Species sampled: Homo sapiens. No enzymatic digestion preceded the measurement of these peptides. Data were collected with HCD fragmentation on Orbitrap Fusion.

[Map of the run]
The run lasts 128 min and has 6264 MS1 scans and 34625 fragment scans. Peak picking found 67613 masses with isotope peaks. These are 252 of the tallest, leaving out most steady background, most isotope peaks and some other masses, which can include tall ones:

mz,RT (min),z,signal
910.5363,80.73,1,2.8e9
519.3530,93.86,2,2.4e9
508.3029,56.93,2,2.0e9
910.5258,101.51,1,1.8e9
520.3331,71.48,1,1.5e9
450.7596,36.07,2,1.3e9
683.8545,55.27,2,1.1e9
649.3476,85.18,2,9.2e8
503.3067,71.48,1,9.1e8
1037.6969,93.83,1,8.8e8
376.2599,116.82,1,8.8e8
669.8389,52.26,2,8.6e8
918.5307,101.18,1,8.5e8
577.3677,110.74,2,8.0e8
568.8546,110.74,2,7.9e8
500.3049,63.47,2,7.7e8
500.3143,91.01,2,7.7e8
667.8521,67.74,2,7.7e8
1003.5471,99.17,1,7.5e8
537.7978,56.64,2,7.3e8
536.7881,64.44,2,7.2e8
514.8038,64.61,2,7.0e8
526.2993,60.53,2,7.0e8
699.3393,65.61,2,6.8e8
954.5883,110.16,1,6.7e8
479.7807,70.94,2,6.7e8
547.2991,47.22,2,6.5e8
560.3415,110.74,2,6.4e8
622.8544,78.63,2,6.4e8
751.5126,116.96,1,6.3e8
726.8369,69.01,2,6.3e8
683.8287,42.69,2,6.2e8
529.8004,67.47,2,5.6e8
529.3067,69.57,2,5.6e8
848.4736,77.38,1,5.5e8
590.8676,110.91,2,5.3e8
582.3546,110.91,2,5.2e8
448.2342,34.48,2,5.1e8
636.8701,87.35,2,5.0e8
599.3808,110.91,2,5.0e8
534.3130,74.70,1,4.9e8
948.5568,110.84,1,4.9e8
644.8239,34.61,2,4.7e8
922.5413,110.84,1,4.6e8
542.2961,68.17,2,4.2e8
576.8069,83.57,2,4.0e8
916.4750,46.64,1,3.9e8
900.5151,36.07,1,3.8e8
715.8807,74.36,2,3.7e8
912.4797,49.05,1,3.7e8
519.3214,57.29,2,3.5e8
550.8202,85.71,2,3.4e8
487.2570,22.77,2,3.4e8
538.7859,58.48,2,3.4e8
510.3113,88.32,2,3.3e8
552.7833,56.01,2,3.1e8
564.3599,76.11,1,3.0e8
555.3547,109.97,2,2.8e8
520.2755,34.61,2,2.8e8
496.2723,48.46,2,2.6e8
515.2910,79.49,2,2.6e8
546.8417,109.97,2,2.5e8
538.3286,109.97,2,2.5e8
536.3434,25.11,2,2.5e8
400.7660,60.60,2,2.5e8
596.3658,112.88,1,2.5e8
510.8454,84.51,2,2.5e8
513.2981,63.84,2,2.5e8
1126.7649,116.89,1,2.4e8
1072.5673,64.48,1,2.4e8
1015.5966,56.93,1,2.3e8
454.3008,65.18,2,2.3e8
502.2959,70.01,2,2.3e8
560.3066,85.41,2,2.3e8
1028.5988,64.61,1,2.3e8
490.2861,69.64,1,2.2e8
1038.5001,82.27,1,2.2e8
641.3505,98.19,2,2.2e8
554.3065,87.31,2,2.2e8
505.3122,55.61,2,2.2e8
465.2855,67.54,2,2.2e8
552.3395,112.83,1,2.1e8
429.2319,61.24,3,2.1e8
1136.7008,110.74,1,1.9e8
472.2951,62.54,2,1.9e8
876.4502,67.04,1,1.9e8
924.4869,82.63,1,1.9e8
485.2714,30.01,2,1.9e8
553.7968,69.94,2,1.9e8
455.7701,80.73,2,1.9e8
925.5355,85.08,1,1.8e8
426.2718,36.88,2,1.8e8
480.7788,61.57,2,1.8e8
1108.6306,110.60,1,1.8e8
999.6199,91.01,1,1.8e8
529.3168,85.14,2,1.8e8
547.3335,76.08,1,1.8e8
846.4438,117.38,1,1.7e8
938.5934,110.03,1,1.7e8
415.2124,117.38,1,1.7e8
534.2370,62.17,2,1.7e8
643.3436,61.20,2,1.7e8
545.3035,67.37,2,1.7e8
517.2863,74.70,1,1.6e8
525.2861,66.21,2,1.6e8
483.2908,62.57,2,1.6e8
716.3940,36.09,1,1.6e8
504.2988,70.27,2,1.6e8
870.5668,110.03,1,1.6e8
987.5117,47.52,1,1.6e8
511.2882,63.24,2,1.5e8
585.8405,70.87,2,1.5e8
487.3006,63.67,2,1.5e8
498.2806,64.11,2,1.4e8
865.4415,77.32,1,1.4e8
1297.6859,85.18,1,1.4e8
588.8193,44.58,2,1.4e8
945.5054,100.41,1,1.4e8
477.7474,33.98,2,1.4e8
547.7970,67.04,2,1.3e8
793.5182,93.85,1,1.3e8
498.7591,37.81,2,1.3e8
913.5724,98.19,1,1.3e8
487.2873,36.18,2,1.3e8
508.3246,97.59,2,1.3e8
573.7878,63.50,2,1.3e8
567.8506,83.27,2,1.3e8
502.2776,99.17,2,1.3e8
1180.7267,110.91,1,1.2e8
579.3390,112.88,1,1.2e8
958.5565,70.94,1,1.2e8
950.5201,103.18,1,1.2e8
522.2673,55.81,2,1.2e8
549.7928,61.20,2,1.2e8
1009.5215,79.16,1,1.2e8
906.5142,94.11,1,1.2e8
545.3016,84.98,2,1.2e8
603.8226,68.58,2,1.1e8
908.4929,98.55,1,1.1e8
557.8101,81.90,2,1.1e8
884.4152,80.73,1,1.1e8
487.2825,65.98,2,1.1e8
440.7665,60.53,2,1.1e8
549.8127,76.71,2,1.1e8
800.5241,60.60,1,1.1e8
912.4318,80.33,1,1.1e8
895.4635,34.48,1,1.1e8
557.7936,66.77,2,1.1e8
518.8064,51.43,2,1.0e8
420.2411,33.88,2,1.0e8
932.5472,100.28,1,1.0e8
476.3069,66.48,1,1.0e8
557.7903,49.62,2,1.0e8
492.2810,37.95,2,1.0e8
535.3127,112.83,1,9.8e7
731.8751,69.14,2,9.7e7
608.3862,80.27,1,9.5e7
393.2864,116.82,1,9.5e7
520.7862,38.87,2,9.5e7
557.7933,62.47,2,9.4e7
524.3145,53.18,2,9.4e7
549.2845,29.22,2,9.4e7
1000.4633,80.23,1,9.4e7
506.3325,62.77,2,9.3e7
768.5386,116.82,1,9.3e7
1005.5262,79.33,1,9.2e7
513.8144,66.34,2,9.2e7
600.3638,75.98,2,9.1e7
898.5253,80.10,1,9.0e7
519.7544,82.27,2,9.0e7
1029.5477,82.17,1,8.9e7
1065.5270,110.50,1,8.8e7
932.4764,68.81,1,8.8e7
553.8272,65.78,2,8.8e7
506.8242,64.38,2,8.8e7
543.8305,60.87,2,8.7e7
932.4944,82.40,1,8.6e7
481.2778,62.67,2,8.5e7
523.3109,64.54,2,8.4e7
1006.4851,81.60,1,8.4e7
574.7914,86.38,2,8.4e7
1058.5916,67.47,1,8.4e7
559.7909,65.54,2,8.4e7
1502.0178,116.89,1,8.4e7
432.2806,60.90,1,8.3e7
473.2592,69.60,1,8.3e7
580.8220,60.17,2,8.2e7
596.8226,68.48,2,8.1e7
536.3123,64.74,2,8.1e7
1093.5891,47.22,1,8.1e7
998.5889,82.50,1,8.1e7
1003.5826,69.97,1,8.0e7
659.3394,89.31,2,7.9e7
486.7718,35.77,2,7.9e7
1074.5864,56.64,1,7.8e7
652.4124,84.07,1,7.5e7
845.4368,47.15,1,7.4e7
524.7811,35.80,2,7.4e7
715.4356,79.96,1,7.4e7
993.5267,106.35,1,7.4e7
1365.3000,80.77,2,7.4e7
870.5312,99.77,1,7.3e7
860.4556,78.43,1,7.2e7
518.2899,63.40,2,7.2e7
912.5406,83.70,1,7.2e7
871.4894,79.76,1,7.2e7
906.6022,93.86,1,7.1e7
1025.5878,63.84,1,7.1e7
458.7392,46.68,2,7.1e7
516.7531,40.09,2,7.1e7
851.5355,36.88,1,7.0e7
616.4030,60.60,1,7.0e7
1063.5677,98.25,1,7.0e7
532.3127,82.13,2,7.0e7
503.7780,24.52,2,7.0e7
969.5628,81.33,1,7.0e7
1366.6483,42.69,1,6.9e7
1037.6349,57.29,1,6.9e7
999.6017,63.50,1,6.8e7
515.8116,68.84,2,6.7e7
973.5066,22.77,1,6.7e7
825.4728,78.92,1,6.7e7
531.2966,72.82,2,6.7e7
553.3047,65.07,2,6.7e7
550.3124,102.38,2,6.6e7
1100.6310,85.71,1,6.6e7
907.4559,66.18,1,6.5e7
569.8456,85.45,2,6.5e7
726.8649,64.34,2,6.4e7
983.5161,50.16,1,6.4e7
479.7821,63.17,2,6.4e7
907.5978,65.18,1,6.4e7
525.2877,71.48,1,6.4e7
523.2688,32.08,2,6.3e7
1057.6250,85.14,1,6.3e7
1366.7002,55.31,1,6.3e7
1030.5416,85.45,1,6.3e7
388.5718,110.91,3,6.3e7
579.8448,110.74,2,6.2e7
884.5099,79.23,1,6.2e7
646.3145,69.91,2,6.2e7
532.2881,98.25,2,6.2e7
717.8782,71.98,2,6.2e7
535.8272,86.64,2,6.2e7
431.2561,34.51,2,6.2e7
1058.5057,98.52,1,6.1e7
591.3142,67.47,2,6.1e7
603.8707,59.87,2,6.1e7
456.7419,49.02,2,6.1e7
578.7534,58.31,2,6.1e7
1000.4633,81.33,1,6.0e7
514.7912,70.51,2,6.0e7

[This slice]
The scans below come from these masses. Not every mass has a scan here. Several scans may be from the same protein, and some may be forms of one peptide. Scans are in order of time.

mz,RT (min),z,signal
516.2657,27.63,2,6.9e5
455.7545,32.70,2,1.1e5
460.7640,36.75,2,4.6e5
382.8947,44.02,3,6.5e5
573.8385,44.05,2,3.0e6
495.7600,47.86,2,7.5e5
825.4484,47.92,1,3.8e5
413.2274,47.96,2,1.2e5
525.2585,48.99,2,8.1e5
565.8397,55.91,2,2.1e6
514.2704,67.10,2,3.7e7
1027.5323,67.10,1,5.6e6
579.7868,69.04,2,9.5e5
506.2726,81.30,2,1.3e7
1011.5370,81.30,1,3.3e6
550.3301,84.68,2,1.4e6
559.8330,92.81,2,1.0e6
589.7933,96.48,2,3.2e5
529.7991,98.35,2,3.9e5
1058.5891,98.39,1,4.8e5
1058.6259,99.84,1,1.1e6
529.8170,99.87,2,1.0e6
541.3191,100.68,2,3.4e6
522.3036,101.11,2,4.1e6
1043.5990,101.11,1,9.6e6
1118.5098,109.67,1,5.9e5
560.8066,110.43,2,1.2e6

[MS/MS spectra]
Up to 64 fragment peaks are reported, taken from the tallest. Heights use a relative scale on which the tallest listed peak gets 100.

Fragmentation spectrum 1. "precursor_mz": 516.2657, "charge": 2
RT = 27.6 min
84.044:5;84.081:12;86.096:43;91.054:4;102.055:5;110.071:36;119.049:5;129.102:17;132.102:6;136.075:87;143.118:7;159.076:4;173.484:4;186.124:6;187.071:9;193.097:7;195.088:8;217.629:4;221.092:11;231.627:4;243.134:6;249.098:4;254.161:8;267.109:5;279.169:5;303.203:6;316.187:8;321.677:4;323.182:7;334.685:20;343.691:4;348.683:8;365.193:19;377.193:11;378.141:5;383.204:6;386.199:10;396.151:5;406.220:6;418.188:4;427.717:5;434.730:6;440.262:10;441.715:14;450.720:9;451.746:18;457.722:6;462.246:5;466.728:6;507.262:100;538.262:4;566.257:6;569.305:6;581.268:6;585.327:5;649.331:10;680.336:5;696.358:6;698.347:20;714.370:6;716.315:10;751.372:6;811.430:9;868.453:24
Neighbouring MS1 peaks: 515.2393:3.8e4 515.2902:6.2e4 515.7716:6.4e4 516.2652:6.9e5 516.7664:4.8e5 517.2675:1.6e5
Peaks accounted for:
m/z 303.203: y(3)+
m/z 440.262: y(4)+
m/z 569.305: y(5)+
m/z 698.347: y(6)+
m/z 811.430: y(7)+
m/z 406.220: y(7)++
m/z 868.453: y(8)+
m/z 434.730: y(8)++
m/z 221.092: b(2)+
m/z 457.722: b(8)++
m/z 680.336: y(6)-H2O+
m/z 193.097: a(2)+
m/z 507.262: p-H2O++
m/z 186.124: internal GK
m/z 195.088: internal HG
m/z 243.134: internal IE
m/z 249.098: internal EH-H2O
m/z 267.109: internal EH
m/z 323.182: internal HGK
m/z 378.141: internal EEH-H2O
m/z 396.151: internal EEH
m/z 84.044: immonium E-H2O
m/z 84.081: immonium K-NH3
m/z 86.096: immonium L/I
m/z 102.055: immonium E
m/z 110.071: immonium H
m/z 136.075: immonium Y
Peptide call: YGIEEHGKV - 90%
From: Gap junction alpha-1 protein (GJA1, P17302)

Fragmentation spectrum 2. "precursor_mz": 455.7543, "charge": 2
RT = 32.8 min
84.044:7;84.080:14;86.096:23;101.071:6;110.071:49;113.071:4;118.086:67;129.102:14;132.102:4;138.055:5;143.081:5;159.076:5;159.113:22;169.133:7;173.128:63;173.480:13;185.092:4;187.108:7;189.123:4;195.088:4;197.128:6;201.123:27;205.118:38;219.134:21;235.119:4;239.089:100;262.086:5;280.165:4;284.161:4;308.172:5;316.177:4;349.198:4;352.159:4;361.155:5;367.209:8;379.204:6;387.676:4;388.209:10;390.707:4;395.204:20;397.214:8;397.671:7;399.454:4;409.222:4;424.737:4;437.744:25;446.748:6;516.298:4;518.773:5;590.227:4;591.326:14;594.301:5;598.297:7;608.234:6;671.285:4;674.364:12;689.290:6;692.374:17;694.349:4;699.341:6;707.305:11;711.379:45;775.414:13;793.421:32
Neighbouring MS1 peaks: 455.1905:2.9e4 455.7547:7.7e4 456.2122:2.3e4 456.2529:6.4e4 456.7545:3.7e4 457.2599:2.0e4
Peaks accounted for:
m/z 118.086: y(1)+
m/z 219.134: y(2)+
m/z 516.298: y(5)+
m/z 159.076: b(2)+
m/z 395.204: b(4)+
m/z 591.326: b(6)+
m/z 692.374: b(7)+
m/z 793.421: b(8)+
m/z 397.214: b(8)++
m/z 201.123: y(2)-H2O+
m/z 674.364: b(7)-H2O+
m/z 775.414: b(8)-H2O+
m/z 388.209: b(8)-H2O++
m/z 367.209: a(4)+
m/z 446.748: p-H2O++
m/z 110.071: immonium H
Peptide call: GTVHPVTTV - 99%
From: Protein mono-ADP-ribosyltransferase PARP12 (PARP12, Q9H0J9)

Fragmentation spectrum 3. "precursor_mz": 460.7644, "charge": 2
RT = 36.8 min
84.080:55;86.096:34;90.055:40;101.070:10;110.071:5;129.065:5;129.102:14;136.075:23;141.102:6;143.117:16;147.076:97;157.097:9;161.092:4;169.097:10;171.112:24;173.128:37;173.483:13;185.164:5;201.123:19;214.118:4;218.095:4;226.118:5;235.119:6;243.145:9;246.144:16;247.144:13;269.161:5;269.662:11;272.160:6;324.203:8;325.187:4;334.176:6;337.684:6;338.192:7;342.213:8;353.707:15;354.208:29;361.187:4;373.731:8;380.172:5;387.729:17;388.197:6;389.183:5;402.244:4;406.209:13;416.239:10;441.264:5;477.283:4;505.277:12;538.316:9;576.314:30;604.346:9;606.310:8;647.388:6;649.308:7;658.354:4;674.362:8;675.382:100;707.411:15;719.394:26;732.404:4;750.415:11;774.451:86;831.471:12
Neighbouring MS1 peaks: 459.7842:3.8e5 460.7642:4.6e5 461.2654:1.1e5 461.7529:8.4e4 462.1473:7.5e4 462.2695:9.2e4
Peaks accounted for:
m/z 90.055: y(1)+
m/z 147.076: y(2)+
m/z 246.144: y(3)+
m/z 750.415: y(7)+
m/z 171.112: b(2)+
m/z 334.176: b(3)+
m/z 576.314: b(5)+
m/z 675.382: b(6)+
m/z 338.192: b(6)++
m/z 774.451: b(7)+
m/z 387.729: b(7)++
m/z 831.471: b(8)+
m/z 416.239: b(8)++
m/z 129.065: y(2)-H2O+
m/z 658.354: b(6)-NH3+
m/z 143.117: a(2)+
m/z 647.388: a(6)+
m/z 129.102: internal VG-CO
m/z 157.097: internal VG
m/z 214.118: internal NV
m/z 243.145: internal KN
m/z 342.213: internal KNV
m/z 406.209: internal YKN
m/z 505.277: internal YKNV
m/z 84.080: immonium K-NH3
m/z 136.075: immonium Y
Peptide call: VAYKNVVGA - 99%
From: 14-3-3 protein eta (YWHAH, Q04917) (or a close relative)

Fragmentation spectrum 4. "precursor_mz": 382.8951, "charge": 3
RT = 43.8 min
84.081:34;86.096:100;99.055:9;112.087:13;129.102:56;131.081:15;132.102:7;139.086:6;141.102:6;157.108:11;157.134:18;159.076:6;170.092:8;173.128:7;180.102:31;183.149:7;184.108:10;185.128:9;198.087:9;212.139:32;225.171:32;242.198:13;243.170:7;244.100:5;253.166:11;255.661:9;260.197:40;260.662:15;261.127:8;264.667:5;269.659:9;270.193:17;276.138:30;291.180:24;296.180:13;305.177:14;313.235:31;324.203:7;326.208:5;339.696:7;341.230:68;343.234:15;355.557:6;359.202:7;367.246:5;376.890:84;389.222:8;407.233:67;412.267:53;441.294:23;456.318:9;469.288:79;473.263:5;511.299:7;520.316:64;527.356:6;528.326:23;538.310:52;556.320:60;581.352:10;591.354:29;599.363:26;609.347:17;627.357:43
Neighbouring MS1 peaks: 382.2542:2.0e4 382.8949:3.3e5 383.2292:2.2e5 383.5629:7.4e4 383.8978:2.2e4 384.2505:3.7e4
Peaks accounted for:
m/z 132.102: y(1)+
m/z 260.197: y(2)+
m/z 407.233: y(3)+
m/z 520.316: y(4)+
m/z 260.662: y(4)++
m/z 591.354: y(5)+
m/z 296.180: y(5)++
m/z 339.696: y(6)++
m/z 270.193: b(2)+
m/z 341.230: b(3)+
m/z 412.267: b(4)+
m/z 469.288: b(5)+
m/z 556.320: b(6)+
m/z 627.357: b(7)+
m/z 243.170: y(2)-NH3+
m/z 343.234: y(3)-CH4SO+
m/z 389.222: y(3)-H2O+
m/z 456.318: y(4)-CH4SO+
m/z 527.356: y(5)-CH4SO+
m/z 359.202: y(7)-H2O++
m/z 253.166: b(2)-NH3+
m/z 324.203: b(3)-NH3+
m/z 538.310: b(6)-H2O+
m/z 269.659: b(6)-H2O++
m/z 609.347: b(7)-H2O+
m/z 305.177: b(7)-H2O++
m/z 242.198: a(2)+
m/z 313.235: a(3)+
m/z 441.294: a(5)+
m/z 528.326: a(6)+
m/z 599.363: a(7)+
m/z 376.890: p-H2O+++
m/z 131.081: internal SA-CO
m/z 157.134: internal LA-CO
m/z 159.076: internal SA
m/z 185.128: internal LA
m/z 261.127: internal IM(ox)
m/z 276.138: internal M(ox)K
m/z 84.081: immonium K-NH3
m/z 86.096: immonium L/I
m/z 112.087: immonium R-NH3
Peptide call: RLAAGSAIM(ox)KL - 99%
From: Sister chromatid cohesion protein PDS5 homolog A (PDS5A, Q29RF7)

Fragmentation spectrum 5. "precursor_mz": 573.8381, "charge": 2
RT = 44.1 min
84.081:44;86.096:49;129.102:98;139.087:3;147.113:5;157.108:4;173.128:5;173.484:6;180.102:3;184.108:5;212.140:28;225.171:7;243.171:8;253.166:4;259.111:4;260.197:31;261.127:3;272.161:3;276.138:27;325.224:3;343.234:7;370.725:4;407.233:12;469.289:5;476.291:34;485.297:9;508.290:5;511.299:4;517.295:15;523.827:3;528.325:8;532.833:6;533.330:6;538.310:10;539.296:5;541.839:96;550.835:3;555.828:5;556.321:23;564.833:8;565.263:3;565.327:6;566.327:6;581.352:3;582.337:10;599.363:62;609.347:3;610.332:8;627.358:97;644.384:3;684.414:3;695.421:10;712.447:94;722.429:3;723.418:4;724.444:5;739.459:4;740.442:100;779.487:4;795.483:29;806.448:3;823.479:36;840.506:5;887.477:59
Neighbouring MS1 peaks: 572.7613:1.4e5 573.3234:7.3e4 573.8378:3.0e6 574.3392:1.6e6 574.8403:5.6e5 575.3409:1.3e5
Same neutral mass as scan 4, in a different charge state and at about the same time. The peaks in common include that scan's b(5)+, b(6)+, b(7)+, y(2)+ and y(3)+.
Peaks accounted for:
m/z 260.197: y(2)+
m/z 407.233: y(3)+
m/z 806.448: y(8)+
m/z 469.289: b(5)+
m/z 556.321: b(6)+
m/z 627.358: b(7)+
m/z 740.442: b(8)+
m/z 370.725: b(8)++
m/z 887.477: b(9)+
m/z 508.290: b(10)++
m/z 243.171: y(2)-NH3+
m/z 343.234: y(3)-CH4SO+
m/z 253.166: b(2)-NH3+
m/z 538.310: b(6)-H2O+
m/z 539.296: b(6)-NH3+
m/z 609.347: b(7)-H2O+
m/z 610.332: b(7)-NH3+
m/z 722.429: b(8)-H2O+
m/z 723.418: b(8)-NH3+
m/z 823.479: b(9)-CH4SO+
m/z 528.325: a(6)+
m/z 599.363: a(7)+
m/z 712.447: a(8)+
m/z 541.839: p-CH4SO++
m/z 564.833: p-H2O++
m/z 565.327: p-NH3++
m/z 272.161: internal SAI
m/z 84.081: immonium K-NH3
m/z 86.096: immonium L/I
Peptide call: RLAAGSAIM(ox)KL - 99%
From: Sister chromatid cohesion protein PDS5 homolog A (PDS5A, Q29RF7)

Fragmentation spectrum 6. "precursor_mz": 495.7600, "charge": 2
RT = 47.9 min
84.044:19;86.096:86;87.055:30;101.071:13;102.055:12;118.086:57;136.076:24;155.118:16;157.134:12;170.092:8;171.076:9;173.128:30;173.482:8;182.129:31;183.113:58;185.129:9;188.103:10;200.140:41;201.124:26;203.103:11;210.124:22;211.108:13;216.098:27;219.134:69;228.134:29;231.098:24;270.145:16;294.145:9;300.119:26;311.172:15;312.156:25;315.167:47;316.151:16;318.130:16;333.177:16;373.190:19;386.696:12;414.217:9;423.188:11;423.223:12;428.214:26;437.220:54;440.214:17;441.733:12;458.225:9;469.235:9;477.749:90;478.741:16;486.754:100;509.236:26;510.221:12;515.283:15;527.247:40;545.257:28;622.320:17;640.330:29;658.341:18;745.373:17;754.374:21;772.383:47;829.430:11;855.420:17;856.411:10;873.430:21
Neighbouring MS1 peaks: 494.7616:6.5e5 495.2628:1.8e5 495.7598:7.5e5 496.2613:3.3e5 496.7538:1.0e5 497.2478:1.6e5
Peaks accounted for:
m/z 118.086: y(1)+
m/z 219.134: y(2)+
m/z 333.177: y(3)+
m/z 228.134: b(2)+
m/z 458.225: b(4)+
m/z 545.257: b(5)+
m/z 658.341: b(6)+
m/z 772.383: b(7)+
m/z 873.430: b(8)+
m/z 201.124: y(2)-H2O+
m/z 315.167: y(3)-H2O+
m/z 316.151: y(3)-NH3+
m/z 515.283: y(5)-H2O+
m/z 745.373: y(7)-H2O+
m/z 210.124: b(2)-H2O+
m/z 211.108: b(2)-NH3+
m/z 311.172: b(3)-H2O+
m/z 312.156: b(3)-NH3+
m/z 440.214: b(4)-H2O+
m/z 527.247: b(5)-H2O+
m/z 640.330: b(6)-H2O+
m/z 754.374: b(7)-H2O+
m/z 855.420: b(8)-H2O+
m/z 856.411: b(8)-NH3+
m/z 101.071: a(1)+
m/z 200.140: a(2)+
m/z 486.754: p-H2O++
m/z 188.103: internal NT-CO
m/z 203.103: internal TE-CO
m/z 216.098: internal NT
m/z 231.098: internal TE
m/z 300.119: internal TES-H2O
m/z 318.130: internal TES
m/z 84.044: immonium E-H2O
m/z 86.096: immonium L/I
m/z 87.055: immonium N
m/z 102.055: immonium E
Peptide call: QVTESINTV - 99%
From: Zinc finger and BTB domain-containing protein 43 (ZBTB43, O43298)

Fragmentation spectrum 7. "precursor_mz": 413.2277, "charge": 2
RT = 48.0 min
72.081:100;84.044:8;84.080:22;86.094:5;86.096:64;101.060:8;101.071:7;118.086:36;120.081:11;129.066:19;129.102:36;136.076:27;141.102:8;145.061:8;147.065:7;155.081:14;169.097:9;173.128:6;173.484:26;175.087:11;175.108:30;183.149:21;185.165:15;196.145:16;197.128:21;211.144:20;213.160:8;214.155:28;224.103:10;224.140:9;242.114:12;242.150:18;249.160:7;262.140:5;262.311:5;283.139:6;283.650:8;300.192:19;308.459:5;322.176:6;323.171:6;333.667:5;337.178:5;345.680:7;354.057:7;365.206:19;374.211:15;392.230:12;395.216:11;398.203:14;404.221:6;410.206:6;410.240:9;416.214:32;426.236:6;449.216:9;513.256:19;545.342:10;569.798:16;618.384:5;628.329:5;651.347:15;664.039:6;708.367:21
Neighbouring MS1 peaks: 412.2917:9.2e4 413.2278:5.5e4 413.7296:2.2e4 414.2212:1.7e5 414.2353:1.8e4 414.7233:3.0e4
Peaks accounted for:
m/z 118.086: y(1)+
m/z 175.108: y(2)+
m/z 262.140: y(3)+
m/z 416.214: y(5)+
m/z 242.150: b(2)+
m/z 410.240: b(4)+
m/z 651.347: b(7)+
m/z 708.367: b(8)+
m/z 398.203: y(5)-H2O+
m/z 224.140: b(2)-H2O+
m/z 322.176: b(3)-NH3+
m/z 392.230: b(4)-H2O+
m/z 101.071: a(1)+
m/z 214.155: a(2)+
m/z 404.221: p-H2O++
m/z 141.102: internal PA-CO
m/z 145.061: internal GS
m/z 155.081: internal PG
m/z 169.097: internal PA
m/z 183.149: internal IP-CO
m/z 211.144: internal IP
m/z 224.103: internal PGS-H2O
m/z 242.114: internal PGS
m/z 323.171: internal PAPG
m/z 410.206: internal PAPGS
m/z 72.081: immonium V
m/z 84.044: immonium Q-NH3
m/z 86.096: immonium L/I
Peptide call: QIPAPGSGV - 99%
From: Serine/threonine-protein kinase D2 (PRKD2, Q9BZL6)

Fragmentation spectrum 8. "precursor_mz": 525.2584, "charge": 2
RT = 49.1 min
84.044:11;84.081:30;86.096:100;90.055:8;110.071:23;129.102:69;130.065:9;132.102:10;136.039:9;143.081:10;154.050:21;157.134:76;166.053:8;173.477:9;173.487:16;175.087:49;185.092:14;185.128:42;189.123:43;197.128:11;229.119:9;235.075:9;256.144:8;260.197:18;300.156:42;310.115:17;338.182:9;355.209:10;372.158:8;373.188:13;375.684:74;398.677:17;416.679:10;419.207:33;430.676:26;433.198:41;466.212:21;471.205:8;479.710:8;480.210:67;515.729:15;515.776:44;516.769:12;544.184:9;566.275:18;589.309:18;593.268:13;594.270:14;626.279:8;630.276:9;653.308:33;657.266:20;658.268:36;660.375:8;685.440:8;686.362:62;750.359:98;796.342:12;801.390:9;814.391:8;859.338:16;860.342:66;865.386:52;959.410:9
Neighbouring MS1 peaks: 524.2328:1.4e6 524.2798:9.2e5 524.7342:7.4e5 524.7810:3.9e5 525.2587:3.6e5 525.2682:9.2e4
Peaks accounted for:
m/z 166.053: y(1)+
m/z 419.207: y(3)+
m/z 566.275: y(4)+
m/z 653.308: y(5)+
m/z 750.359: y(6)+
m/z 375.684: y(6)++
m/z 865.386: y(7)+
m/z 433.198: y(7)++
m/z 185.128: b(2)+
m/z 300.156: b(3)+
m/z 355.209: y(3)-CH4SO+
m/z 589.309: y(5)-CH4SO+
m/z 686.362: y(6)-CH4SO+
m/z 801.390: y(7)-CH4SO+
m/z 157.134: a(2)+
m/z 86.096: immonium L/I
Peptide call: ALDPSFPRM(ox) - 99%
From: RNA cytosine C(5)-methyltransferase NSUN2 (NSUN2, Q08J23)

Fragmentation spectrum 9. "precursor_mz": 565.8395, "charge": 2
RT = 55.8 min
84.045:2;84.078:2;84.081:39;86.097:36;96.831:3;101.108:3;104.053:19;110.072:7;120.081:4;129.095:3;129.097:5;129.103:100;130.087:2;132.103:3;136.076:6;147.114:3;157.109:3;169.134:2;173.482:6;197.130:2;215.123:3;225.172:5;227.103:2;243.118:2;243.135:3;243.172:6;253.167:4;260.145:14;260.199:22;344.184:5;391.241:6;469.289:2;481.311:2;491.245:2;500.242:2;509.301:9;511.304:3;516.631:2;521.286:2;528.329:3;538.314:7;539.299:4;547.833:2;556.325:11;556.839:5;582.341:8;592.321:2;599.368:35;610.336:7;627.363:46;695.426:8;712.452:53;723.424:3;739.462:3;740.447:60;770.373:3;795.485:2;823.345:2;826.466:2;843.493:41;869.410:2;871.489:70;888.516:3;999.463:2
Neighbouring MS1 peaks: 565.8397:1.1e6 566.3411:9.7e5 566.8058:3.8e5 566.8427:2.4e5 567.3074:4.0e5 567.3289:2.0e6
Against scan 5, the neutral mass is about 16.00 Da lighter. Recurring here: that scan's b(5)+, b(6)+, b(7)+, b(8)+ and y(2)+. Shifted by that mass: that scan's b(9)+ to 871.489, y(3)+ to 391.241.
Peaks accounted for:
m/z 132.103: y(1)+
m/z 260.199: y(2)+
m/z 391.241: y(3)+
m/z 469.289: b(5)+
m/z 556.325: b(6)+
m/z 627.363: b(7)+
m/z 740.447: b(8)+
m/z 871.489: b(9)+
m/z 243.172: y(2)-NH3+
m/z 253.167: b(2)-NH3+
m/z 538.314: b(6)-H2O+
m/z 539.299: b(6)-NH3+
m/z 610.336: b(7)-NH3+
m/z 723.424: b(8)-NH3+
m/z 528.329: a(6)+
m/z 599.368: a(7)+
m/z 712.452: a(8)+
m/z 843.493: a(9)+
m/z 556.839: p-H2O++
m/z 260.145: internal MK
m/z 84.081: immonium K-NH3
m/z 86.097: immonium L/I
m/z 101.108: immonium K
m/z 104.053: immonium M
Peptide call: RLAAGSAIMKL - 99%
From: Sister chromatid cohesion protein PDS5 homolog A (PDS5A, Q29RF7)

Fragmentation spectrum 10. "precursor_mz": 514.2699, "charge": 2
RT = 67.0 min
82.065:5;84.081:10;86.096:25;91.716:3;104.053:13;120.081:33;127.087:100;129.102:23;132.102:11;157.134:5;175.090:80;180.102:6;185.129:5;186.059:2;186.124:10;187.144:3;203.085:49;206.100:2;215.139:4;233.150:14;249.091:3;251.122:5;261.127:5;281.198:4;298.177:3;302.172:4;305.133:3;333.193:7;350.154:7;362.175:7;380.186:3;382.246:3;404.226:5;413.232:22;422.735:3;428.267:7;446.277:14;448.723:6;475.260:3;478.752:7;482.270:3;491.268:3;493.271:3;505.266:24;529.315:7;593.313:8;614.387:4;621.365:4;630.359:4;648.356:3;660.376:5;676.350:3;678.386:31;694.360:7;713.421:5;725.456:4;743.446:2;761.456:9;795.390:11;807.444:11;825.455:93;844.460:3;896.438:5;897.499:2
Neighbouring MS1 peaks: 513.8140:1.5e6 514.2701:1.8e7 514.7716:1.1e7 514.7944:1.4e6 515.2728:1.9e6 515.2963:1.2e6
Peaks accounted for:
m/z 132.102: y(1)+
m/z 233.150: y(2)+
m/z 380.186: y(3)+
m/z 493.271: y(4)+
m/z 621.365: y(5)+
m/z 678.386: y(6)+
m/z 825.455: y(7)+
m/z 413.232: y(7)++
m/z 478.752: y(8)++
m/z 203.085: b(2)+
m/z 350.154: b(3)+
m/z 648.356: b(6)+
m/z 795.390: b(7)+
m/z 896.438: b(8)+
m/z 448.723: b(8)++
m/z 215.139: y(2)-H2O+
m/z 362.175: y(3)-H2O+
m/z 475.260: y(4)-H2O+
m/z 614.387: y(6)-CH4SO+
m/z 660.376: y(6)-H2O+
m/z 761.456: y(7)-CH4SO+
m/z 807.444: y(7)-H2O+
m/z 404.226: y(7)-H2O++
m/z 175.090: a(2)+
m/z 482.270: p-CH4SO++
m/z 505.266: p-H2O++
m/z 186.124: internal GK
m/z 249.091: internal M(ox)T
m/z 261.127: internal LM(ox)
m/z 333.193: internal FGK
m/z 446.277: internal FGKL
m/z 84.081: immonium K-NH3
m/z 86.096: immonium L/I
m/z 104.053: immonium M
m/z 120.081: immonium F
Peptide call: AMFGKLM(ox)TI - 99%
From: Sister chromatid cohesion protein PDS5 homolog A (PDS5A, Q29RF7)

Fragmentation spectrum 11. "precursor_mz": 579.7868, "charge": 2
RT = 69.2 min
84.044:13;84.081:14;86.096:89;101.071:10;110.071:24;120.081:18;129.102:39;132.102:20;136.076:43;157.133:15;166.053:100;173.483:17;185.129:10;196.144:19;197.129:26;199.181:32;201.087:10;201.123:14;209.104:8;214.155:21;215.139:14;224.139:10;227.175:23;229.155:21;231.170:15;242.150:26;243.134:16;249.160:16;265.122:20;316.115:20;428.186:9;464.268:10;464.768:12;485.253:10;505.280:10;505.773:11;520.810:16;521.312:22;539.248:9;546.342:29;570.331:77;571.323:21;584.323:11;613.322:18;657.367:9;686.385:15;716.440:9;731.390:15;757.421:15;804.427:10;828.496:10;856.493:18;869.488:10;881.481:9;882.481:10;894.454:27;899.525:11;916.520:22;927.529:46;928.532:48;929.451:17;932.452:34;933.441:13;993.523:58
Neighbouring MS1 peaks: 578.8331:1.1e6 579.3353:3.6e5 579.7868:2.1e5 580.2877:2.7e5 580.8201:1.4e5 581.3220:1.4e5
Peaks accounted for:
m/z 166.053: y(1)+
m/z 265.122: y(2)+
m/z 428.186: y(3)+
m/z 485.253: b(4)+
m/z 584.323: b(5)+
m/z 731.390: b(6)+
m/z 894.454: b(7)+
m/z 993.523: b(8)+
m/z 201.123: y(2)-CH4SO+
m/z 249.160: a(2)+
m/z 86.096: immonium L/I
m/z 110.071: immonium H
m/z 120.081: immonium F
m/z 136.076: immonium Y
Peptide call: YLAHVFYVM(ox) - 99%
From: Gap junction alpha-1 protein (GJA1, P17302)
Likely also present: TLIRSDAVALV (2+, m/z 579.35): b(2)+ 215.139, y(2)+ 231.170, b(6)+ 686.385, b(7)+ 757.421, b(8)+ 856.493, b(9)+ 927.529

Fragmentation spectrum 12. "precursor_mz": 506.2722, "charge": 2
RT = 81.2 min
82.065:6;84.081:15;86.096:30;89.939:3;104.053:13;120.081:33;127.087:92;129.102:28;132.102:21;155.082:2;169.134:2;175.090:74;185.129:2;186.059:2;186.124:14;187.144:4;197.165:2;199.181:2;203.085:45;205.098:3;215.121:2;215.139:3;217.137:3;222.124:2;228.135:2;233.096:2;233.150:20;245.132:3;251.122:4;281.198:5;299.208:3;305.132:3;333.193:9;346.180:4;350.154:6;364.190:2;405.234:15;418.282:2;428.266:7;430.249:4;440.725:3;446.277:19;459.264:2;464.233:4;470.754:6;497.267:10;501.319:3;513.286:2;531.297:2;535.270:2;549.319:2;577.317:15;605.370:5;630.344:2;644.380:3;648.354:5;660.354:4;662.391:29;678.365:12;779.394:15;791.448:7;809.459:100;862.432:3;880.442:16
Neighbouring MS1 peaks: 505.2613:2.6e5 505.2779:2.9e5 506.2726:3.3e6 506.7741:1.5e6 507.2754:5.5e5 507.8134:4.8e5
Relative to scan 10, this peptide measures about 16.00 Da lighter. Recurring here: that scan's b(2)+, b(3)+, b(6)+, y(1)+ and y(2)+. Moved by the same mass, divided by the ion's charge: scan 10's b(7)+ to 779.394, b(8)+ to 880.442, b(8)++ to 440.725, y(3)+ to 364.190, y(5)+ to 605.370.
Peaks accounted for:
m/z 132.102: y(1)+
m/z 233.150: y(2)+
m/z 364.190: y(3)+
m/z 605.370: y(5)+
m/z 662.391: y(6)+
m/z 809.459: y(7)+
m/z 405.234: y(7)++
m/z 470.754: y(8)++
m/z 203.085: b(2)+
m/z 350.154: b(3)+
m/z 535.270: b(5)+
m/z 648.354: b(6)+
m/z 779.394: b(7)+
m/z 880.442: b(8)+
m/z 440.725: b(8)++
m/z 215.139: y(2)-H2O+
m/z 346.180: y(3)-H2O+
m/z 459.264: y(4)-H2O+
m/z 644.380: y(6)-H2O+
m/z 791.448: y(7)-H2O+
m/z 630.344: b(6)-H2O+
m/z 862.432: b(8)-H2O+
m/z 175.090: a(2)+
m/z 497.267: p-H2O++
m/z 186.124: internal GK
m/z 205.098: internal FG
m/z 217.137: internal LM-CO
m/z 233.096: internal MT
m/z 245.132: internal LM
m/z 299.208: internal GKL
m/z 333.193: internal FGK
m/z 430.249: internal GKLM
m/z 446.277: internal FGKL
m/z 464.233: internal MFGK
m/z 84.081: immonium K-NH3
m/z 86.096: immonium L/I
m/z 104.053: immonium M
m/z 120.081: immonium F
Peptide call: AMFGKLMTI - 99%
From: Sister chromatid cohesion protein PDS5 homolog A (PDS5A, Q29RF7)

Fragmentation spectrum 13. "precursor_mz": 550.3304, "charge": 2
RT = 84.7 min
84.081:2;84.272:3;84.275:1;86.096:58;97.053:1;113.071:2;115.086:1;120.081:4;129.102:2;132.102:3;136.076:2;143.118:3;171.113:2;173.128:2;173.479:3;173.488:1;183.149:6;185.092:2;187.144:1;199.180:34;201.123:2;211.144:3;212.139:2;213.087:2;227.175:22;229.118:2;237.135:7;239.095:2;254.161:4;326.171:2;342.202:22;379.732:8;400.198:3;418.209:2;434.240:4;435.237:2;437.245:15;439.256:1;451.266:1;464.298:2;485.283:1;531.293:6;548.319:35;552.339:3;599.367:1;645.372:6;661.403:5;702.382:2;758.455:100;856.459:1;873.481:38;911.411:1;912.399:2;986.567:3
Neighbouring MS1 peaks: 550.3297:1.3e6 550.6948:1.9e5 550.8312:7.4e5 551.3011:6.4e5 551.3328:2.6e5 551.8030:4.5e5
Peaks accounted for:
m/z 132.102: y(1)+
m/z 451.266: y(3)+
m/z 548.319: y(4)+
m/z 661.403: y(5)+
m/z 758.455: y(6)+
m/z 379.732: y(6)++
m/z 873.481: y(7)+
m/z 437.245: y(7)++
m/z 986.567: y(8)+
m/z 227.175: b(2)+
m/z 342.202: b(3)+
m/z 439.256: b(4)+
m/z 552.339: b(5)+
m/z 434.240: y(3)-NH3+
m/z 531.293: y(4)-NH3+
m/z 856.459: y(7)-NH3+
m/z 199.180: a(2)+
m/z 183.149: internal PL-CO
m/z 185.092: internal DP-CO
m/z 201.123: internal LD-CO
m/z 211.144: internal PL
m/z 213.087: internal DP
m/z 229.118: internal LD
m/z 254.161: internal PR
m/z 326.171: internal LDP
m/z 464.298: internal PLPR
m/z 86.096: immonium L/I
m/z 136.076: immonium Y
Peptide call: LLDPLPRYL - 99%
From: Protein cramped-like (CRAMP1, Q96RY5)

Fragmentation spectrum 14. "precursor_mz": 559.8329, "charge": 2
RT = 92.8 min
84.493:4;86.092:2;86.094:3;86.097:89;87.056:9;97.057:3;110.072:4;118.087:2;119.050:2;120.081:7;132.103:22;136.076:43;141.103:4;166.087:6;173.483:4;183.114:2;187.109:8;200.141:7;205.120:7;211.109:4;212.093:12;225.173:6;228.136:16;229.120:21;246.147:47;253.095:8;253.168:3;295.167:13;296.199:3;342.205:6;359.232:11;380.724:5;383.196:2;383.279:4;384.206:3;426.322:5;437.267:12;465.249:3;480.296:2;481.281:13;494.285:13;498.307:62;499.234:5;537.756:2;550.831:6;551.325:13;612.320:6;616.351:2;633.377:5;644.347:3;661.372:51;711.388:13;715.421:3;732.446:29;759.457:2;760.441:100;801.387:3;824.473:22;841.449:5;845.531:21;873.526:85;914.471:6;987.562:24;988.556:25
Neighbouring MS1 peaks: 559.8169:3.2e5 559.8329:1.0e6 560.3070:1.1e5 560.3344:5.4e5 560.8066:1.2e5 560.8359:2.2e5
Peaks accounted for:
m/z 132.103: y(1)+
m/z 246.147: y(2)+
m/z 359.232: y(3)+
m/z 383.279: b(3)+
m/z 498.307: b(4)+
m/z 661.372: b(5)+
m/z 760.441: b(6)+
m/z 380.724: b(6)++
m/z 873.526: b(7)+
m/z 437.267: b(7)++
m/z 987.562: b(8)+
m/z 494.285: b(8)++
m/z 228.136: y(2)-H2O+
m/z 229.120: y(2)-NH3+
m/z 342.205: y(3)-NH3+
m/z 253.168: b(2)-NH3+
m/z 480.296: b(4)-H2O+
m/z 481.281: b(4)-NH3+
m/z 644.347: b(5)-NH3+
m/z 633.377: a(5)+
m/z 732.446: a(6)+
m/z 845.531: a(7)+
m/z 550.831: p-H2O++
m/z 551.325: p-NH3++
m/z 86.097: immonium L/I
m/z 87.056: immonium N
m/z 136.076: immonium Y
Peptide call: RILDYVINL - 99%
From: F-box only protein 36 (FBXO36, Q8NEA4)
Likely also present: FVHDLVLYL (2+, m/z 559.82): y(2)+ 295.167, b(3)+ 384.206, b(4)+ 499.234, b(5)+ 612.320, b(6)+ 711.388, b(7)+ 824.473

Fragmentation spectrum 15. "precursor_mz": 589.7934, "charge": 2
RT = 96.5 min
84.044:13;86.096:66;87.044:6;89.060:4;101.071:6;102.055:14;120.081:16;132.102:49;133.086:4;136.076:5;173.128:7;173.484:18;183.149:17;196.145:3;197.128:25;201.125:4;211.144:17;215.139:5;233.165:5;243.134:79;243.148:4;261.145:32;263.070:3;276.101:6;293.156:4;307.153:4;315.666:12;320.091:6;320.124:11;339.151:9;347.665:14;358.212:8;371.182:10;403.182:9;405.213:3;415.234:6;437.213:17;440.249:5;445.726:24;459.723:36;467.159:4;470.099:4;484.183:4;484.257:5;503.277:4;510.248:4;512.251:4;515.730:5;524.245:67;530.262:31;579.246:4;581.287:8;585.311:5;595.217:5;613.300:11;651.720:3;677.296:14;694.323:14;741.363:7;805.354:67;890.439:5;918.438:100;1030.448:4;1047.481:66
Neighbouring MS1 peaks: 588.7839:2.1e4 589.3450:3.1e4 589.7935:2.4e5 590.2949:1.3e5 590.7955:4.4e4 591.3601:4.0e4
Peaks accounted for:
m/z 132.102: y(1)+
m/z 261.145: y(2)+
m/z 211.144: b(2)+
m/z 358.212: b(3)+
m/z 415.234: b(4)+
m/z 530.262: b(5)+
m/z 677.296: b(6)+
m/z 805.354: b(7)+
m/z 918.438: b(8)+
m/z 1047.481: b(9)+
m/z 243.134: y(2)-H2O+
m/z 512.251: b(5)-H2O+
m/z 613.300: b(6)-CH4SO+
m/z 1030.448: b(9)-NH3+
m/z 183.149: a(2)+
m/z 890.439: a(8)+
m/z 263.070: internal DM(ox)
m/z 276.101: internal M(ox)Q
m/z 320.091: internal GDM(ox)
m/z 320.124: internal FGD
m/z 467.159: internal FGDM(ox)
m/z 84.044: immonium E-H2O
m/z 86.096: immonium L/I
m/z 101.071: immonium Q
m/z 102.055: immonium E
m/z 120.081: immonium F
Peptide call: PLFGDM(ox)QIEL - 99%
From: Cytoplasmic FMR1-interacting protein 1 (CYFIP1, Q7L576) (or a close relative)

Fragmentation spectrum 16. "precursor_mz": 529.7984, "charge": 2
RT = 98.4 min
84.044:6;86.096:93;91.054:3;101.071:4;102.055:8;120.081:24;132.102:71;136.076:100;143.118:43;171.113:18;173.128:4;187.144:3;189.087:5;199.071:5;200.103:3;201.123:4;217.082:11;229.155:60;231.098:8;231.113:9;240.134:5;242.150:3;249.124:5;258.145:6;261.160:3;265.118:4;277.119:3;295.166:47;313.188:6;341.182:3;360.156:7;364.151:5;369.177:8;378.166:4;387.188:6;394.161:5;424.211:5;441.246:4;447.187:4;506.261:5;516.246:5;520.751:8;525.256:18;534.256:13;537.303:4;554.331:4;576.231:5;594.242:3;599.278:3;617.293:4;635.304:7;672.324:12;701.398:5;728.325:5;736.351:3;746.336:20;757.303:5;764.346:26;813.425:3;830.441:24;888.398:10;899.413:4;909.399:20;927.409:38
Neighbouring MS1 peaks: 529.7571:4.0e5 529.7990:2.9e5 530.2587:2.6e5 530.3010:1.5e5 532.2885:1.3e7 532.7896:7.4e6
Peaks accounted for:
m/z 132.102: y(1)+
m/z 229.155: y(2)+
m/z 242.150: b(2)+
m/z 313.188: b(3)+
m/z 441.246: b(4)+
m/z 554.331: b(5)+
m/z 701.398: b(6)+
m/z 830.441: b(7)+
m/z 537.303: b(5)-NH3+
m/z 101.071: a(1)+
m/z 84.044: immonium E-H2O
m/z 86.096: immonium L/I
m/z 102.055: immonium E
m/z 120.081: immonium F
Peptide call: QLAQIFEPL - 98%
From: Sister chromatid cohesion protein PDS5 homolog A (PDS5A, Q29RF7)
Likely also present: GLSEFTEYL (2+, m/z 529.76): b(2)+ 171.113, b(3)+ 258.145, y(2)+ 295.166, b(4)+ 387.188, y(4)+ 525.256, b(5)+ 534.256, b(6)+ 635.304, y(5)+ 672.324, b(7)+ 764.346, y(7)+ 888.398, b(8)+ 927.409

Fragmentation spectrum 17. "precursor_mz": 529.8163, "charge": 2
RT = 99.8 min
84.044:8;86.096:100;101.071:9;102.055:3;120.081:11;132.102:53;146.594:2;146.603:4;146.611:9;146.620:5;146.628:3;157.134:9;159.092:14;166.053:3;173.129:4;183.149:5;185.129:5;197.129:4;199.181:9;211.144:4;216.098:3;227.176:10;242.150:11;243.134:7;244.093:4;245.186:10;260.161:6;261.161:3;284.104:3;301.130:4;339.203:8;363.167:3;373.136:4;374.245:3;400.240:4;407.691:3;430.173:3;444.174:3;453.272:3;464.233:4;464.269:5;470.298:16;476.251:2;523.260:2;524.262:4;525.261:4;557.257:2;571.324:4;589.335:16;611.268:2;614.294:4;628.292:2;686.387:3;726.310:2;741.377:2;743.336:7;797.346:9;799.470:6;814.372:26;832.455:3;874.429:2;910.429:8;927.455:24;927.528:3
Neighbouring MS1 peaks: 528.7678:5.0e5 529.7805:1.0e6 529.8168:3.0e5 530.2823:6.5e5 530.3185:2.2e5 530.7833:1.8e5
Peaks accounted for:
m/z 132.102: y(1)+
m/z 260.161: y(2)+
m/z 470.298: y(4)+
m/z 832.455: y(7)+
m/z 227.176: b(2)+
m/z 374.245: b(3)+
m/z 589.335: b(5)+
m/z 686.387: b(6)+
m/z 799.470: b(7)+
m/z 927.528: b(8)+
m/z 242.150: y(2)-H2O+
m/z 243.134: y(2)-NH3+
m/z 453.272: y(4)-NH3+
m/z 571.324: b(5)-H2O+
m/z 199.181: a(2)+
m/z 183.149: internal PL-CO
m/z 211.144: internal PL
m/z 216.098: internal SQ
m/z 261.161: internal LF
m/z 339.203: internal QPL
m/z 363.167: internal FSQ
m/z 476.251: internal LFSQ
m/z 84.044: immonium Q-NH3
m/z 86.096: immonium L/I
m/z 101.071: immonium Q
m/z 120.081: immonium F
Peptide call: ILFSQPLQI - 99%
From: NHL repeat-containing protein 2 (NHLRC2, Q8NBF2)
Likely also present: ALWNEEALL (2+, m/z 529.78): b(2)+ 185.129, y(2)+ 245.186, b(5)+ 614.294, b(6)+ 743.336, b(7)+ 814.372, y(7)+ 874.429, b(8)+ 927.455

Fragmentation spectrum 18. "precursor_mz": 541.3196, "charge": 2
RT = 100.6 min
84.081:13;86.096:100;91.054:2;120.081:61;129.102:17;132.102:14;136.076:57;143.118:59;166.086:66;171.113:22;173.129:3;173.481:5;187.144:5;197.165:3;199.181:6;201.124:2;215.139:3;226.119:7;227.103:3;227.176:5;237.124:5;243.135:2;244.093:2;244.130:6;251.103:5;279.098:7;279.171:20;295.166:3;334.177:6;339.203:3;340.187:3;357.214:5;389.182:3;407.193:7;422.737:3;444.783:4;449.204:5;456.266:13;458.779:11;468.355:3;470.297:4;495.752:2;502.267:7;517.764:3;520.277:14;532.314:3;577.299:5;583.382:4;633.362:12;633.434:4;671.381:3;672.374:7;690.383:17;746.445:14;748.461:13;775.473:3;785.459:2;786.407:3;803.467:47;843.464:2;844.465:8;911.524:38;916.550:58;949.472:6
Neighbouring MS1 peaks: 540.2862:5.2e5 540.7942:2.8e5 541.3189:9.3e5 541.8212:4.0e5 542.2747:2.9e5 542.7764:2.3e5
Peaks accounted for:
m/z 166.086: y(1)+
m/z 279.171: y(2)+
m/z 633.434: y(5)+
m/z 748.461: y(6)+
m/z 911.524: y(7)+
m/z 456.266: y(7)++
m/z 171.113: b(2)+
m/z 334.177: b(3)+
m/z 449.204: b(4)+
m/z 577.299: b(5)+
m/z 690.383: b(6)+
m/z 803.467: b(7)+
m/z 916.550: b(8)+
m/z 458.779: b(8)++
m/z 672.374: b(6)-H2O+
m/z 785.459: b(7)-H2O+
m/z 143.118: a(2)+
m/z 775.473: a(7)+
m/z 532.314: p-H2O++
m/z 199.181: internal IL-CO
m/z 227.176: internal IL
m/z 244.130: internal DK
m/z 251.103: internal YD-CO
m/z 279.098: internal YD
m/z 357.214: internal DKI
m/z 407.193: internal YDK
m/z 468.355: internal KILL
m/z 470.297: internal DKIL
m/z 520.277: internal LYDK
m/z 84.081: immonium K-NH3
m/z 86.096: immonium L/I
m/z 120.081: immonium F
m/z 136.076: immonium Y
Peptide call: GLYDKILLF - 99%
From: Serine/threonine-protein kinase D2 (PRKD2, Q9BZL6)

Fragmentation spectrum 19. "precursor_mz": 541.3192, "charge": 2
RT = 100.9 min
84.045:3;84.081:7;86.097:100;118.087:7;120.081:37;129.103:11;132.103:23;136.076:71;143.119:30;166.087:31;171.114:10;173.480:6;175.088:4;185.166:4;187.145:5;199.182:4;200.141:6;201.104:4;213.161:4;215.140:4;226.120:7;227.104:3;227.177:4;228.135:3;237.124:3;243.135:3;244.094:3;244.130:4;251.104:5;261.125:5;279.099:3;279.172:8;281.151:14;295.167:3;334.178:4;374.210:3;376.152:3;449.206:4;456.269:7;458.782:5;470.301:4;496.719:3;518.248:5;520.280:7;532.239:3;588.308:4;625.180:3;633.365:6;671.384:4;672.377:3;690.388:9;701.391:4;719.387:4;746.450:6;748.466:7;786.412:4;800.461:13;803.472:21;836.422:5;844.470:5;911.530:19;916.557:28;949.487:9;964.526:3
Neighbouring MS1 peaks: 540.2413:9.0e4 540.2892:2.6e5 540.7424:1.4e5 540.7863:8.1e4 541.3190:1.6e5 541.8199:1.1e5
Same precursor as scan 18 and at about the same time. Shared peaks include that scan's b(7)+, b(8)+, b(8)++, y(1)+, y(2)+, y(6)+, y(7)+ and y(7)++.
Peaks accounted for:
m/z 166.087: y(1)+
m/z 279.172: y(2)+
m/z 748.466: y(6)+
m/z 911.530: y(7)+
m/z 456.269: y(7)++
m/z 171.114: b(2)+
m/z 334.178: b(3)+
m/z 449.206: b(4)+
m/z 690.388: b(6)+
m/z 803.472: b(7)+
m/z 916.557: b(8)+
m/z 458.782: b(8)++
m/z 672.377: b(6)-H2O+
m/z 143.119: a(2)+
m/z 199.182: internal IL-CO
m/z 227.177: internal IL
m/z 244.130: internal DK
m/z 251.104: internal YD-CO
m/z 279.099: internal YD
m/z 470.301: internal DKIL
m/z 520.280: internal LYDK
m/z 84.081: immonium K-NH3
m/z 86.097: immonium L/I
m/z 120.081: immonium F
m/z 136.076: immonium Y
Peptide call: GLYDKILLF - 99%
From: Serine/threonine-protein kinase D2 (PRKD2, Q9BZL6)

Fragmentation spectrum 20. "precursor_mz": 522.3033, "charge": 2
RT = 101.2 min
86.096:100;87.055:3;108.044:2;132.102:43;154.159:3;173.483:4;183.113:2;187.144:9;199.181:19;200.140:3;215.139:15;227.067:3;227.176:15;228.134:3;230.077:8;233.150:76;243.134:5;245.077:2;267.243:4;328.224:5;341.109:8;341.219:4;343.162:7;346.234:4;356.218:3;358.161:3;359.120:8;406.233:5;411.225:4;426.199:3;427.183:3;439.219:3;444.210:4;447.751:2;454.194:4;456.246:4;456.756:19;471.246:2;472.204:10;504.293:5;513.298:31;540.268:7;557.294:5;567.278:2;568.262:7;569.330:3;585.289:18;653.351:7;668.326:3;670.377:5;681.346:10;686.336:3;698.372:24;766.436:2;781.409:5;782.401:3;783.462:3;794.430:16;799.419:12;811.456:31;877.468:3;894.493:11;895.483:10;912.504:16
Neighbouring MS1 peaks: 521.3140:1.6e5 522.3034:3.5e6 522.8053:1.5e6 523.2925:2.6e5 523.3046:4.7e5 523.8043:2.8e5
Peaks accounted for:
m/z 132.102: y(1)+
m/z 233.150: y(2)+
m/z 346.234: y(3)+
m/z 227.176: b(2)+
m/z 341.219: b(3)+
m/z 456.246: b(4)+
m/z 585.289: b(5)+
m/z 698.372: b(6)+
m/z 811.456: b(7)+
m/z 912.504: b(8)+
m/z 215.139: y(2)-H2O+
m/z 328.224: y(3)-H2O+
m/z 799.419: y(7)-H2O+
m/z 439.219: b(4)-NH3+
m/z 567.278: b(5)-H2O+
m/z 568.262: b(5)-NH3+
m/z 681.346: b(6)-NH3+
m/z 794.430: b(7)-NH3+
m/z 894.493: b(8)-H2O+
m/z 895.483: b(8)-NH3+
m/z 199.181: a(2)+
m/z 557.294: a(5)+
m/z 670.377: a(6)+
m/z 783.462: a(7)+
m/z 513.298: p-H2O++
m/z 200.140: internal LN-CO
m/z 227.067: internal DE-H2O
m/z 228.134: internal LN
m/z 230.077: internal ND
m/z 243.134: internal EI
m/z 245.077: internal DE
m/z 341.109: internal NDE-H2O
m/z 343.162: internal LND
m/z 356.218: internal EII
m/z 358.161: internal DEI
m/z 359.120: internal NDE
m/z 471.246: internal DEII
m/z 472.204: internal LNDE
m/z 86.096: immonium L/I
m/z 87.055: immonium N
Peptide call: ILNDEIITI - 99%
From: Cytoplasmic FMR1-interacting protein 1 (CYFIP1, Q7L576)

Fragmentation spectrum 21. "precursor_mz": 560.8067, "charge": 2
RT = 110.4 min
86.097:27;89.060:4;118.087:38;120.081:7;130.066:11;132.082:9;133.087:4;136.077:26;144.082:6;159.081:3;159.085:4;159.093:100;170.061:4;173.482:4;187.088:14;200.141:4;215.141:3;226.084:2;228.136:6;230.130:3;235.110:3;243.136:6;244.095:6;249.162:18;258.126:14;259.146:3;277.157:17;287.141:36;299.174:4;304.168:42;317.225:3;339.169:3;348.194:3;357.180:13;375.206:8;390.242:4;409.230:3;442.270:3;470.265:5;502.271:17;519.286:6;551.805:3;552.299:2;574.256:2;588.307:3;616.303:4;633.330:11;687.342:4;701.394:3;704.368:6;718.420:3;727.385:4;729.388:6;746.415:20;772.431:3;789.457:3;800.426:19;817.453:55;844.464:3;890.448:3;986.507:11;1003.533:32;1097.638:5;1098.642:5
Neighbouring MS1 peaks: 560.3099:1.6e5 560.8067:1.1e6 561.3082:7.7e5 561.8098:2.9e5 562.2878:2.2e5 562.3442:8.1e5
Peaks accounted for:
m/z 118.087: y(1)+
m/z 304.168: y(2)+
m/z 375.206: y(3)+
m/z 844.464: y(7)+
m/z 277.157: b(2)+
m/z 390.242: b(3)+
m/z 519.286: b(4)+
m/z 633.330: b(5)+
m/z 746.415: b(6)+
m/z 817.453: b(7)+
m/z 1003.533: b(8)+
m/z 259.146: b(2)-H2O+
m/z 616.303: b(5)-NH3+
m/z 729.388: b(6)-NH3+
m/z 800.426: b(7)-NH3+
m/z 986.507: b(8)-NH3+
m/z 249.162: a(2)+
m/z 718.420: a(6)+
m/z 789.457: a(7)+
m/z 551.805: p-H2O++
m/z 552.299: p-NH3++
m/z 200.141: internal NL-CO
m/z 215.141: internal LE-CO
m/z 226.084: internal EN-H2O
m/z 228.136: internal NL
m/z 230.130: internal AW-CO
m/z 243.136: internal LE
m/z 244.095: internal EN
m/z 258.126: internal AW
m/z 299.174: internal NLA
m/z 339.169: internal LEN-H2O
m/z 357.180: internal LEN
m/z 470.265: internal LLEN
m/z 86.097: immonium L/I
m/z 136.077: immonium Y
m/z 159.093: immonium W
Peptide call: YLLENLAWV - 60%; YLLENIAWV - 40%
Leucine and isoleucine cannot be told apart here.
From: Sister chromatid cohesion protein PDS5 homolog A (PDS5A, Q29RF7) (or a close relative)

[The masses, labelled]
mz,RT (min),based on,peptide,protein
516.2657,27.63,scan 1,YGIEEHGKV,GJA1
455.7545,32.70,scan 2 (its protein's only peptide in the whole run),GTVHPVTTV,PARP12 (rests on one peptide)
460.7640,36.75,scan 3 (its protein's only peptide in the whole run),VAYKNVVGA,YWHAH (or a close relative) (rests on one peptide)
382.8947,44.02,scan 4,RLAAGSAIM(ox)KL,PDS5A
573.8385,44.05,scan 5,RLAAGSAIM(ox)KL,PDS5A
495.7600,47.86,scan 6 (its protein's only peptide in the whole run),QVTESINTV,ZBTB43 (rests on one peptide)
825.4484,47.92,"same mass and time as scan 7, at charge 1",QIPAPGSGV,PRKD2
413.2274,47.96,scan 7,QIPAPGSGV,PRKD2
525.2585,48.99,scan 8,ALDPSFPRM(ox),NSUN2
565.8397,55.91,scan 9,RLAAGSAIMKL,PDS5A
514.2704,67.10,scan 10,AMFGKLM(ox)TI,PDS5A
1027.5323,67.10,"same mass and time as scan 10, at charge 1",AMFGKLM(ox)TI,PDS5A
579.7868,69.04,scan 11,YLAHVFYVM(ox),GJA1
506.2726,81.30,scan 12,AMFGKLMTI,PDS5A
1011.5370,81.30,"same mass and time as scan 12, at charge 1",AMFGKLMTI,PDS5A
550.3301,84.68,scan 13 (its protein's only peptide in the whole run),LLDPLPRYL,CRAMP1 (rests on one peptide)
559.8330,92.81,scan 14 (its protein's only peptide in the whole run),RILDYVINL,FBXO36 (rests on one peptide)
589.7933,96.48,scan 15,PLFGDM(ox)QIEL,CYFIP1 (or a close relative)
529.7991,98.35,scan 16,QLAQIFEPL,PDS5A
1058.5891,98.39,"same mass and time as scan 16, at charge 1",QLAQIFEPL,PDS5A
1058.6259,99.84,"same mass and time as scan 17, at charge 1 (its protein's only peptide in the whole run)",ILFSQPLQI,NHLRC2 (rests on one peptide)
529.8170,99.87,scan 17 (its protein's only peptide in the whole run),ILFSQPLQI,NHLRC2 (rests on one peptide)
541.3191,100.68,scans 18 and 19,GLYDKILLF,PRKD2
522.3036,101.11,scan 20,ILNDEIITI,CYFIP1
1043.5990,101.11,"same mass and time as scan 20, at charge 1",ILNDEIITI,CYFIP1
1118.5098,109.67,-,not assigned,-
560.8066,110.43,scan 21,YLLENLAWV (I or L uncertain),PDS5A (or a close relative)

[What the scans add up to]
- Scans 1 and 11: 2 peptides of Gap junction alpha-1 protein (GJA1, P17302). These scans cover residues 92-100 and 137-145 of its 382 residues.
- Scans 4, 5, 9, 10, 12, 16 and 21: 4 peptides of Sister chromatid cohesion protein PDS5 homolog A (PDS5A, Q29RF7). These scans cover residues 140-148, 534-542, 753-761 and 889-899 of its 1337 residues. 1 of the peptides could also come from a close relative.
- Scans 7, 18 and 19: 2 peptides of Serine/threonine-protein kinase D2 (PRKD2, Q9BZL6). These scans cover residues 37-45 and 88-96 of its 878 residues.
- Scans 15 and 20: 2 peptides of Cytoplasmic FMR1-interacting protein 1 (CYFIP1, Q7L576). These scans cover residues 306-315 and 1213-1221 of its 1253 residues. 1 of the peptides could also come from a close relative.